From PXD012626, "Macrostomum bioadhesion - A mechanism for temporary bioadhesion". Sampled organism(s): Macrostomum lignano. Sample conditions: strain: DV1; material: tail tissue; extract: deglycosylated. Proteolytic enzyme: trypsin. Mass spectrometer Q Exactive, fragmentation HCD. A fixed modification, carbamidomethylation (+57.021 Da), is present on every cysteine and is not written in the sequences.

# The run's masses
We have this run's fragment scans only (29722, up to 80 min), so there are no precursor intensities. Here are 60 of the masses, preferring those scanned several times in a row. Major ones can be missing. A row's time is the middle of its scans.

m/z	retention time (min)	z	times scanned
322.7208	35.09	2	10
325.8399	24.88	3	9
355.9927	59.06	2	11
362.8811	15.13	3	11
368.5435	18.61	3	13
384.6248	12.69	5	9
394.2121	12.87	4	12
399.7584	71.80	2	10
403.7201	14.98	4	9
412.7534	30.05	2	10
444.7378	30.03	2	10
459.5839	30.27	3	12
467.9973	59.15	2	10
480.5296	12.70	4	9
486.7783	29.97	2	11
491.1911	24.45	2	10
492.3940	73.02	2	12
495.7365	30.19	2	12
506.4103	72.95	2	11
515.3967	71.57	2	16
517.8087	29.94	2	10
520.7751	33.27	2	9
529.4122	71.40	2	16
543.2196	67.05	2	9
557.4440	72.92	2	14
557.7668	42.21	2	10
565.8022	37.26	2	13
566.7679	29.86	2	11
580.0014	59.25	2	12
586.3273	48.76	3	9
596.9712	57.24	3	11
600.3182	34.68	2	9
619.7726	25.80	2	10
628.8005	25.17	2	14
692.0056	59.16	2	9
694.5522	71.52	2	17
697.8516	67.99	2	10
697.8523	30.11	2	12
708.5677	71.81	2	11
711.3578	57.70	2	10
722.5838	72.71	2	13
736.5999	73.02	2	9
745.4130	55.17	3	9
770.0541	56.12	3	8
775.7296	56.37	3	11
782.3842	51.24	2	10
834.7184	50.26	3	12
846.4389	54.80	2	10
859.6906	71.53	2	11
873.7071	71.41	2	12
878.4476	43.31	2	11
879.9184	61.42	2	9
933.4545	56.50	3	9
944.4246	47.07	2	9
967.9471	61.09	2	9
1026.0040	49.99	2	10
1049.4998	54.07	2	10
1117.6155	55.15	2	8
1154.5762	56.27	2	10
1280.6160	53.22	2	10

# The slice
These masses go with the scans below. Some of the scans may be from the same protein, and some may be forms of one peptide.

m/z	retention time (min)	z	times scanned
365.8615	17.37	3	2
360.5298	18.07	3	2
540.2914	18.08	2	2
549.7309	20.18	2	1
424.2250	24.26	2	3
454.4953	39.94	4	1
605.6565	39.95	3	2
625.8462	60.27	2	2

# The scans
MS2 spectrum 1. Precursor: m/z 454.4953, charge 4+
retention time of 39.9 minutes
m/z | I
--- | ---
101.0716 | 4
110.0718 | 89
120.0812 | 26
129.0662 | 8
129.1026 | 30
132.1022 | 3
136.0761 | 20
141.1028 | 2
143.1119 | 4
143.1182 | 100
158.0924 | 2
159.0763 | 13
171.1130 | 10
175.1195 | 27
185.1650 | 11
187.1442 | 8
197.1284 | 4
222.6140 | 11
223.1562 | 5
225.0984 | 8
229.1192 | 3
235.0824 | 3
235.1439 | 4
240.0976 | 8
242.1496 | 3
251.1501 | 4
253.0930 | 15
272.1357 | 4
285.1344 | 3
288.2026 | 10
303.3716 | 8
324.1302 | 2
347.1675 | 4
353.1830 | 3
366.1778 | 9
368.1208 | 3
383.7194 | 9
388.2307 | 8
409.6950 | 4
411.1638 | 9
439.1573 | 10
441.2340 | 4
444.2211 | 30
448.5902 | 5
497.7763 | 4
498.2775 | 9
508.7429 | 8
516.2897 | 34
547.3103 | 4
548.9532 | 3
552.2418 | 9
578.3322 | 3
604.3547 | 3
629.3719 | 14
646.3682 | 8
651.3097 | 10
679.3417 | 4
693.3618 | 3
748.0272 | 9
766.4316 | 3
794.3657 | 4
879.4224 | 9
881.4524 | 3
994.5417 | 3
Peak identities: 175.1195 is y1 +R, 388.2307 is y3 +VN, 516.2897 is y4 +Q, 629.3719 is y5 +I, 766.4316 is y6 +H, 383.7194 is y6++, 881.4524 is y7 +D, 441.2340 is y7++, 994.5417 is y8 +I, 497.7763 is y8++, 547.3103 is y9++ +V, 448.5902 is y11+++ +HL, 548.9532 is y14+++ +DAD, 171.1130 is b2 +GL, 158.0924 is y1-NH3, 272.1357 is y2-NH3, 498.2775 is y4-H2O, 143.1182 is a2, 223.1562 is internal HL-CO, 225.0984 is internal DH-CO, 229.1192 is internal LD, 242.1496 is internal IQ, 251.1501 is internal HL, 253.0930 is internal DH, 324.1302 is internal ADH, 366.1778 is internal DHL, 439.1573 is internal DADH, 101.0716 is imm. Q, 110.0718 is imm. H
Candidates, best first:
#1 GLDADHLVIDHIQVNR - very strong, 99%

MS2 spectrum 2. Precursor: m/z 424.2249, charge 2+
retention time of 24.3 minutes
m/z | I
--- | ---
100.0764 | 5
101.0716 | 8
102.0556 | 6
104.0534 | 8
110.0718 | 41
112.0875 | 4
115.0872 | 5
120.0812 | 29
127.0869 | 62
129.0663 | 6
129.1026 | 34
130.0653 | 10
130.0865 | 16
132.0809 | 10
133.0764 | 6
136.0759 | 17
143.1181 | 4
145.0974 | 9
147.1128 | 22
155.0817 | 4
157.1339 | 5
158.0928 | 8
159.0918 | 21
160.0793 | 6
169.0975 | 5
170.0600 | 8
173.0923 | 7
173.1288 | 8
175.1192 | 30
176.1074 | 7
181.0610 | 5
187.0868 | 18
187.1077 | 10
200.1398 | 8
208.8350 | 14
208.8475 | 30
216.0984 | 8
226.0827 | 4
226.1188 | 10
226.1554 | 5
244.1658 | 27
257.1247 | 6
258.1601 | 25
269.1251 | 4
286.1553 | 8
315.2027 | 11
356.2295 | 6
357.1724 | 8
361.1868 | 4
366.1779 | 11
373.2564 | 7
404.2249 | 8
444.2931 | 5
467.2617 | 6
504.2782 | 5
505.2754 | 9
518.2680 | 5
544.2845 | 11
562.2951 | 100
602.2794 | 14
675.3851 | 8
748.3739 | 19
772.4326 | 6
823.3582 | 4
Peak identities: 175.1192 is y1 +R, 404.2249 is y4 +ATG, 505.2754 is y5 +T, 562.2951 is y6 +G, 748.3739 is y7 +W, 286.1553 is b2 +VW, 158.0928 is y1-NH3, 544.2845 is y6-H2O, 366.1779 is y7-NH3++, 258.1601 is a2, 112.0875 is imm. R-NH3, 159.0918 is imm. W
Candidates, best first:
#1 VWGTATGR - very strong, 99%

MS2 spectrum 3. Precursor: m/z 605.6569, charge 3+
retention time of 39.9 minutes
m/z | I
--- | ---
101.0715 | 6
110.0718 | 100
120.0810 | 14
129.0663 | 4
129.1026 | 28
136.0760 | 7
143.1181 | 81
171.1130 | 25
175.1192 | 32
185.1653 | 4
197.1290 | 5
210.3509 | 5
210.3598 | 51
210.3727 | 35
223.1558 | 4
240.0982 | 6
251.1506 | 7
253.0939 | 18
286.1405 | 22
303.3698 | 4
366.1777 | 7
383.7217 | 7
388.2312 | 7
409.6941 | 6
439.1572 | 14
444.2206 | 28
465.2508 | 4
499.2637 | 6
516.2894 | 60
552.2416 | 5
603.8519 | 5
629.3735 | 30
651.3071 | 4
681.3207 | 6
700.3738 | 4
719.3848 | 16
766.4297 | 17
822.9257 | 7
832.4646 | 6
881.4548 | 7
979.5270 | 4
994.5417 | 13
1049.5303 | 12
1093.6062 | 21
The same neutral mass as scan 1, in a different charge state and at about the same time. Shared peaks include that scan's y1, y3, y4, y5, y6, y6++, y7 and y8.
Peak identities: 175.1192 is y1 +R, 388.2312 is y3 +VN, 516.2894 is y4 +Q, 629.3735 is y5 +I, 766.4297 is y6 +H, 383.7217 is y6++, 881.4548 is y7 +D, 994.5417 is y8 +I, 1093.6062 is y9 +V, 603.8519 is y10++ +L, 822.9257 is y14++, 171.1130 is b2 +GL, 286.1405 is b3 +D, 1049.5303 is b10, 499.2637 is y4-NH3, 143.1181 is a2, 223.1558 is internal HL-CO, 251.1506 is internal HL, 253.0939 is internal DH, 366.1777 is internal DHL, 439.1572 is internal DADH, 101.0715 is imm. Q, 110.0718 is imm. H
Candidates, best first:
#1 GLDADHLVIDHIQVNR - very strong, 99%

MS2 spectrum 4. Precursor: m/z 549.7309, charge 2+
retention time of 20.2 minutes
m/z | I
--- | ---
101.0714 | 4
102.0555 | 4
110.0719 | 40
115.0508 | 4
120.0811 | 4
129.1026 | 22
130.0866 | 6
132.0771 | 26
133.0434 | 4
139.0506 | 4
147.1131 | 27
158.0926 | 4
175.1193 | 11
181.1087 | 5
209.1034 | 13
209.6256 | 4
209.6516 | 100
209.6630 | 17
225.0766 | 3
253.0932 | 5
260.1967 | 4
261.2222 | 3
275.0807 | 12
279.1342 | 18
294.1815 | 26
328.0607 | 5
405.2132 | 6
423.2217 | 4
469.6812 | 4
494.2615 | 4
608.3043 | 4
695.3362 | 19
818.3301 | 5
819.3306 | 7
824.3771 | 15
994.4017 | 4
Peak identities: 147.1131 is y1 +K, 294.1815 is y2 +F, 423.2217 is y3 +E, 494.2615 is y4 +A, 608.3043 is y5 +N, 695.3362 is y6 +S, 824.3771 is y7 +E, 275.0807 is b2 +NC, 129.1026 is y1-H2O, 130.0866 is y1-NH3, 405.2132 is y3-H2O, 102.0555 is imm. E, 120.0811 is imm. F, 133.0434 is imm. C(cam)
Candidates, best first:
#1 NCESNAEFK - very strong, 99%

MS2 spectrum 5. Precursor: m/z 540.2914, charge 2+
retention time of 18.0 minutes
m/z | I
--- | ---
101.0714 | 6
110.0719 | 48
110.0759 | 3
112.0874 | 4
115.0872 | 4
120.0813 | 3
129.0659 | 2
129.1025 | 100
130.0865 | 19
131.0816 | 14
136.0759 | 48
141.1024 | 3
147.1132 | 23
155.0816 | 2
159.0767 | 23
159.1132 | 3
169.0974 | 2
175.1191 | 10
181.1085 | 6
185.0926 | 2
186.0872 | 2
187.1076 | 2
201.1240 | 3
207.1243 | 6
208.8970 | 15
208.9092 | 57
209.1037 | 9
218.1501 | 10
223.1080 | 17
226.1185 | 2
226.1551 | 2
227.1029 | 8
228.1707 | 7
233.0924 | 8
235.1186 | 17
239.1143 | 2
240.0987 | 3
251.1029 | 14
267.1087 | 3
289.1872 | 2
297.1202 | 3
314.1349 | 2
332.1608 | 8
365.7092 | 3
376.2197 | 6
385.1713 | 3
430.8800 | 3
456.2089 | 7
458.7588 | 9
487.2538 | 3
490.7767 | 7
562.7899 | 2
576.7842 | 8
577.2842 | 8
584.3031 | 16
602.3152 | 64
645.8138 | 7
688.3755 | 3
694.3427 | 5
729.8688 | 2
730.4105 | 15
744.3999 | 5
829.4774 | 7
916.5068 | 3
Peak identities: 147.1132 is y1 +K, 218.1501 is y2 +A, 289.1872 is y3 +A, 376.2197 is y4 +S, 602.3152 is y6 +PE, 730.4105 is y7 +K, 365.7092 is y7++, 829.4774 is y8 +V, 916.5068 is y9 +S, 458.7588 is y9++, 251.1029 is b2 +YS, 129.1025 is y1-H2O, 130.0865 is y1-NH3, 201.1240 is y2-NH3, 487.2538 is y5-H2O, 584.3031 is y6-H2O, 233.0924 is b2-H2O, 332.1608 is b3-H2O, 223.1080 is a2, 314.1349 is internal PES, 385.1713 is internal PESA, 456.2089 is internal PESAA, 136.0759 is imm. Y
Candidates, best first:
#1 YSVKPESAAK - very strong, 99%

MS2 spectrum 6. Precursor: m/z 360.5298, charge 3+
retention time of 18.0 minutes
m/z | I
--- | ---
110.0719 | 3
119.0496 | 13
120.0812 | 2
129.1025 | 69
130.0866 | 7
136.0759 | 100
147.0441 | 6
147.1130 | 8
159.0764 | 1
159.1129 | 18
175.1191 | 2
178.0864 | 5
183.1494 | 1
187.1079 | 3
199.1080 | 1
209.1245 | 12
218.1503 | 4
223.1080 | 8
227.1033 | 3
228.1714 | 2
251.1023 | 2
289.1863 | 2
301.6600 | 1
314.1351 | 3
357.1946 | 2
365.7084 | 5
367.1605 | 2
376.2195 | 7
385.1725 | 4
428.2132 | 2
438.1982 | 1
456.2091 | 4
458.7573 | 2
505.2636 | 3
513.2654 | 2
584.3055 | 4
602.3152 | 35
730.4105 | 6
The same neutral mass as scan 5, at another charge and at about the same time. Recurring here: that scan's y1, y2, y3, y4, y6, y7, y7++ and y9++.
Peak identities: 147.1130 is y1 +K, 218.1503 is y2 +A, 289.1863 is y3 +A, 376.2195 is y4 +S, 505.2636 is y5 +E, 602.3152 is y6 +P, 301.6600 is y6++, 730.4105 is y7 +K, 365.7084 is y7++, 458.7573 is y9++ +SV, 251.1023 is b2 +YS, 129.1025 is y1-H2O, 130.0866 is y1-NH3, 584.3055 is y6-H2O, 357.1946 is y7-NH3++, 223.1080 is a2, 159.0764 is internal SA, 159.1129 is internal SV-CO, 187.1079 is internal SV, 199.1080 is internal PE-CO, 227.1033 is internal PE, 228.1714 is internal VK, 314.1351 is internal PES, 385.1725 is internal PESA, 456.2091 is internal PESAA, 136.0759 is imm. Y
Candidates, best first:
#1 YSVKPESAAK - very strong, 99%

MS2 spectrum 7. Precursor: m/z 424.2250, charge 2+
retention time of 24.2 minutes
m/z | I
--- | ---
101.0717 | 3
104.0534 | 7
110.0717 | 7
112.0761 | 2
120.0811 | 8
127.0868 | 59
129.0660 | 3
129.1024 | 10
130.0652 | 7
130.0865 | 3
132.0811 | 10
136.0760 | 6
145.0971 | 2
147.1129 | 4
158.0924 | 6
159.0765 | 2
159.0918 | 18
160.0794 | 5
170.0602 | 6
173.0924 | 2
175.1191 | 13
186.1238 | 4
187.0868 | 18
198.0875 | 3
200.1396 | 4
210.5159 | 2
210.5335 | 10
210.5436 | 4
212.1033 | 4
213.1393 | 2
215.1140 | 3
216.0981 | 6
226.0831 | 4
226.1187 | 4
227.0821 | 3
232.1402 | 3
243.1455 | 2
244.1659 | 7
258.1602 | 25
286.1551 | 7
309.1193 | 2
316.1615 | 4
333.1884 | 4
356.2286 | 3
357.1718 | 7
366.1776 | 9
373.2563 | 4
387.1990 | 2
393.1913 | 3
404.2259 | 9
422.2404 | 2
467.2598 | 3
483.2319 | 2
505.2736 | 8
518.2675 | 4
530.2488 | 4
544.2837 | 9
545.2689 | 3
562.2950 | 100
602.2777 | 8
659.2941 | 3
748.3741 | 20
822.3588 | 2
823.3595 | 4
Same precursor as scan 2 and at about the same time. Recurring here: that scan's b2, y1, y4, y5, y6 and y7.
Peak identities: 175.1191 is y1 +R, 232.1402 is y2 +G, 333.1884 is y3 +T, 404.2259 is y4 +A, 505.2736 is y5 +T, 562.2950 is y6 +G, 748.3741 is y7 +W, 286.1551 is b2 +VW, 158.0924 is y1-NH3, 215.1140 is y2-NH3, 316.1615 is y3-NH3, 387.1990 is y4-NH3, 544.2837 is y6-H2O, 545.2689 is y6-NH3, 366.1776 is y7-NH3++, 258.1602 is a2, 145.0971 is internal TA-CO, 159.0765 is internal GT, 173.0924 is internal TA, 159.0918 is imm. W
Candidates, best first:
#1 VWGTATGR - very strong, 99%

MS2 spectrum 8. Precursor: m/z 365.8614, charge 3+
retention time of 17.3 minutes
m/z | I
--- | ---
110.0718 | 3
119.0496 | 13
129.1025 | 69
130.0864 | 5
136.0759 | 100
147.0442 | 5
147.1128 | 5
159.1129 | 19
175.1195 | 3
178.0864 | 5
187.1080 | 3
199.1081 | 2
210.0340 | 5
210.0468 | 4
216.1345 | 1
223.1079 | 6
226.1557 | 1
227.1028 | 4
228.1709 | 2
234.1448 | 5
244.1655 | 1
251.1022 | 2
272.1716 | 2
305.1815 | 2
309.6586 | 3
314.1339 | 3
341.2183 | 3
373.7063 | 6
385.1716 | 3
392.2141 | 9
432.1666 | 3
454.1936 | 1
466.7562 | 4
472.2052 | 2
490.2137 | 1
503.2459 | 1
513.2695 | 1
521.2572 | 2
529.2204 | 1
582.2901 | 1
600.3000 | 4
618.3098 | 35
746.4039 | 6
Peak identities: 147.1128 is y1 +K, 234.1448 is y2 +S, 305.1815 is y3 +A, 392.2141 is y4 +S, 521.2572 is y5 +E, 618.3098 is y6 +P, 309.6586 is y6++, 746.4039 is y7 +K, 373.7063 is y7++, 466.7562 is y9++ +SV, 251.1022 is b2 +YS, 129.1025 is y1-H2O, 130.0864 is y1-NH3, 216.1345 is y2-H2O, 503.2459 is y5-H2O, 600.3000 is y6-H2O, 223.1079 is a2, 159.1129 is internal SV-CO, 187.1080 is internal SV, 199.1081 is internal PE-CO, 226.1557 is internal KP, 227.1028 is internal PE, 228.1709 is internal VK, 314.1339 is internal PES, 385.1716 is internal PESA, 472.2052 is internal PESAS, 136.0759 is imm. Y
Candidates, best first:
#1 YSVKPESASK - very strong, 99%

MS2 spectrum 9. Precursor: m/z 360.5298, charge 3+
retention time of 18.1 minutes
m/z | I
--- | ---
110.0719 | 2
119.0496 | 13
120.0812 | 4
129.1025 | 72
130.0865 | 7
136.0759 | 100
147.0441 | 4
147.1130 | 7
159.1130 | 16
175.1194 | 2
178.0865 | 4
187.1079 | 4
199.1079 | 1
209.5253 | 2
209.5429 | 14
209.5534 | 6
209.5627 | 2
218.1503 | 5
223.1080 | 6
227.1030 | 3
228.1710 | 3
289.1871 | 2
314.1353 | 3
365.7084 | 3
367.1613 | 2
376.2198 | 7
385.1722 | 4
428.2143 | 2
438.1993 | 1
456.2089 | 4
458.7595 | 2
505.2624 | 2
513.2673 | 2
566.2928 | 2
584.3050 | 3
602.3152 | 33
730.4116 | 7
Same precursor as scan 6 and at about the same time. Recurring here: that scan's y2, y3, y4, y5, y6, y7, y7++ and y9++.
Peak identities: 147.1130 is y1 +K, 218.1503 is y2 +A, 289.1871 is y3 +A, 376.2198 is y4 +S, 505.2624 is y5 +E, 602.3152 is y6 +P, 730.4116 is y7 +K, 365.7084 is y7++, 458.7595 is y9++ +SV, 129.1025 is y1-H2O, 130.0865 is y1-NH3, 584.3050 is y6-H2O, 223.1080 is a2, 159.1130 is internal SV-CO, 187.1079 is internal SV, 199.1079 is internal PE-CO, 227.1030 is internal PE, 228.1710 is internal VK, 314.1353 is internal PES, 385.1722 is internal PESA, 456.2089 is internal PESAA, 136.0759 is imm. Y
Candidates, best first:
#1 YSVKPESAAK - very strong, 99%

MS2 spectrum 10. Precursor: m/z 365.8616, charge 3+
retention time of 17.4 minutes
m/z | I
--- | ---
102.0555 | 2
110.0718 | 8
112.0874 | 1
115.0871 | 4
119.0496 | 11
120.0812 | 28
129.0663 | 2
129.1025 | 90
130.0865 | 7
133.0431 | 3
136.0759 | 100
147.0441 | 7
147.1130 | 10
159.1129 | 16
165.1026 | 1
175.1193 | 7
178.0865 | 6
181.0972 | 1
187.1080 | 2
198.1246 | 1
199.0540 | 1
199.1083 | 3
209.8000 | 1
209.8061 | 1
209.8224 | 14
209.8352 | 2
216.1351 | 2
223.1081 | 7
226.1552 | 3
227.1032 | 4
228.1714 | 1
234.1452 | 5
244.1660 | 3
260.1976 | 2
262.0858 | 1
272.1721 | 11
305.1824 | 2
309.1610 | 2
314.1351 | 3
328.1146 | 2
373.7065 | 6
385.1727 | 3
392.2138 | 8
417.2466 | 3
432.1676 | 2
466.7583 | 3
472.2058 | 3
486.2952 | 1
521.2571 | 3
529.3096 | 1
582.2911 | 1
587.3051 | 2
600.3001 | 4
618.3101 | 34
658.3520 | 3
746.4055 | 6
The same precursor as scan 8 and at about the same time. Shared peaks include that scan's y2, y3, y4, y5, y6, y7, y7++ and y9++.
Peak identities: 147.1130 is y1 +K, 234.1452 is y2 +S, 305.1824 is y3 +A, 392.2138 is y4 +S, 521.2571 is y5 +E, 618.3101 is y6 +P, 746.4055 is y7 +K, 373.7065 is y7++, 466.7583 is y9++ +SV, 129.1025 is y1-H2O, 130.0865 is y1-NH3, 216.1351 is y2-H2O, 600.3001 is y6-H2O, 223.1081 is a2, 159.1129 is internal SV-CO, 187.1080 is internal SV, 199.1083 is internal PE-CO, 226.1552 is internal KP, 227.1032 is internal PE, 228.1714 is internal VK, 314.1351 is internal PES, 385.1727 is internal PESA, 472.2058 is internal PESAS, 102.0555 is imm. E, 136.0759 is imm. Y
Candidates, best first:
#1 YSVKPESASK - very strong, 99%

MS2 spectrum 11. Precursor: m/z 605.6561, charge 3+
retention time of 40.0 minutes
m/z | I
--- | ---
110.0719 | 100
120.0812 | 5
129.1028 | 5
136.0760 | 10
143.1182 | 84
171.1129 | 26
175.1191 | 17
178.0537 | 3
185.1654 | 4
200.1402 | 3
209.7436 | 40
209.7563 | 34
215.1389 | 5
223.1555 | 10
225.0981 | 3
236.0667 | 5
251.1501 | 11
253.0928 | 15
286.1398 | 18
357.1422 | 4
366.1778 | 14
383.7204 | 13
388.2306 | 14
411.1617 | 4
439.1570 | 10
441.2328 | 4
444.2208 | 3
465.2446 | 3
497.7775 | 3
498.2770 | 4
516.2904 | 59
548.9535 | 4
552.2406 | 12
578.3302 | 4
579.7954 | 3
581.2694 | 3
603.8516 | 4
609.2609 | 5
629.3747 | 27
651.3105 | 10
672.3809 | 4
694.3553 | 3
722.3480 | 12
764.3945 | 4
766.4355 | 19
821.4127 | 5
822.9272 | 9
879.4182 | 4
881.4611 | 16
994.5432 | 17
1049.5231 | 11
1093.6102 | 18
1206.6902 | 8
Same precursor as scan 3 and at about the same time. Recurring here: scan 3's y5, y6, y6++, y7, y8, y9, y10++ and y14++.
Peak identities: 175.1191 is y1 +R, 388.2306 is y3 +VN, 516.2904 is y4 +Q, 629.3747 is y5 +I, 766.4355 is y6 +H, 383.7204 is y6++, 881.4611 is y7 +D, 441.2328 is y7++, 994.5432 is y8 +I, 497.7775 is y8++, 1093.6102 is y9 +V, 1206.6902 is y10 +L, 603.8516 is y10++, 672.3809 is y11++ +H, 822.9272 is y14++ +DAD, 548.9535 is y14+++, 171.1129 is b2 +GL, 286.1398 is b3 +D, 609.2609 is b6 +ADH, 722.3480 is b7 +L, 821.4127 is b8 +V, 1049.5231 is b10 +ID, 498.2770 is y4-H2O, 143.1182 is a2, 581.2694 is a6, 694.3553 is a7, 223.1555 is internal HL-CO, 225.0981 is internal DH-CO, 251.1501 is internal HL, 253.0928 is internal DH, 366.1778 is internal DHL, 439.1570 is internal DADH, 465.2446 is internal DHLV, 110.0719 is imm. H
Candidates, best first:
#1 GLDADHLVIDHIQVNR - very strong, 99%

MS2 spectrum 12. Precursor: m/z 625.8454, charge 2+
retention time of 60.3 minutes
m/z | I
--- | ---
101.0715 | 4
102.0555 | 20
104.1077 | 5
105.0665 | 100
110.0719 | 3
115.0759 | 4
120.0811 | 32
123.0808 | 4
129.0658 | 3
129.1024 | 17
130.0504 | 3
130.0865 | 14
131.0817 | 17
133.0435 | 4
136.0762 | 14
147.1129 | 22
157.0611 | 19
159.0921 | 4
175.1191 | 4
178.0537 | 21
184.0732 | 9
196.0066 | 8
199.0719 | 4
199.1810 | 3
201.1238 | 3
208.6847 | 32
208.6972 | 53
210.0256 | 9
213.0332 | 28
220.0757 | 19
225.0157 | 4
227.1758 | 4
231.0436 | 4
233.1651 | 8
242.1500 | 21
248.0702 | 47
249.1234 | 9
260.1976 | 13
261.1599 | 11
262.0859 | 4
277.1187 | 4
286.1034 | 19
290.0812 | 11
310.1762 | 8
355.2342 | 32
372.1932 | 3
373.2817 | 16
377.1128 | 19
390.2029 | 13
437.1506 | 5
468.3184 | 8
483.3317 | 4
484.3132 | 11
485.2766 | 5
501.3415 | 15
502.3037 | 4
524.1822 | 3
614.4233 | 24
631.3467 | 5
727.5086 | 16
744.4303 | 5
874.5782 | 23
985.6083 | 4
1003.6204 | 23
Peak identities: 147.1129 is y1 +K, 260.1976 is y2 +L, 373.2817 is y3 +L, 501.3415 is y4 +Q, 614.4233 is y5 +L, 727.5086 is y6 +L, 874.5782 is y7 +F, 1003.6204 is y8 +E, 248.0702 is b2 +SC, 377.1128 is b3 +E, 524.1822 is b4 +F, 129.1024 is y1-H2O, 130.0865 is y1-NH3, 483.3317 is y4-H2O, 484.3132 is y4-NH3, 985.6083 is y8-H2O, 220.0757 is a2, 355.2342 is internal LLQ, 372.1932 is internal EFL-H2O, 390.2029 is internal EFL, 437.1506 is internal CEF, 468.3184 is internal LLQL, 502.3037 is internal FLLQ, 101.0715 is imm. Q, 102.0555 is imm. E, 120.0811 is imm. F, 133.0435 is imm. C(cam)
Candidates, best first:
#1 SCEFLLQLLK - very strong, 99%

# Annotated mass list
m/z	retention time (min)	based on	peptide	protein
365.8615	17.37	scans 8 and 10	YSVKPESASK	Large ribosomal subunit protein uL22 (A0A1I8HH01)
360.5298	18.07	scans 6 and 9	YSVKPESAAK	a variant or close relative of Large ribosomal subunit protein uL22 (A0A1I8HH01)
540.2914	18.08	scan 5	YSVKPESAAK	a variant or close relative of Large ribosomal subunit protein uL22 (A0A1I8HH01)
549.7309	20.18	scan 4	NCESNAEFK	Large ribosomal subunit protein uL22 (A0A1I8HH01)
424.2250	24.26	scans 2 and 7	VWGTATGR	Large ribosomal subunit protein uL22 (A0A1I8HH01)
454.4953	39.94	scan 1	GLDADHLVIDHIQVNR	Large ribosomal subunit protein uL22 (A0A1I8HH01)
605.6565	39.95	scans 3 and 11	GLDADHLVIDHIQVNR	Large ribosomal subunit protein uL22 (A0A1I8HH01)
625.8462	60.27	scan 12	SCEFLLQLLK	Large ribosomal subunit protein uL22 (A0A1I8HH01)

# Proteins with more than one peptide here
- Scans 1, 2, 3, 4, 5, 6, 7, 8, 9, 10, 11 and 12: 6 peptides of Large ribosomal subunit protein uL22 (A0A1I8HH01) or of its close relatives.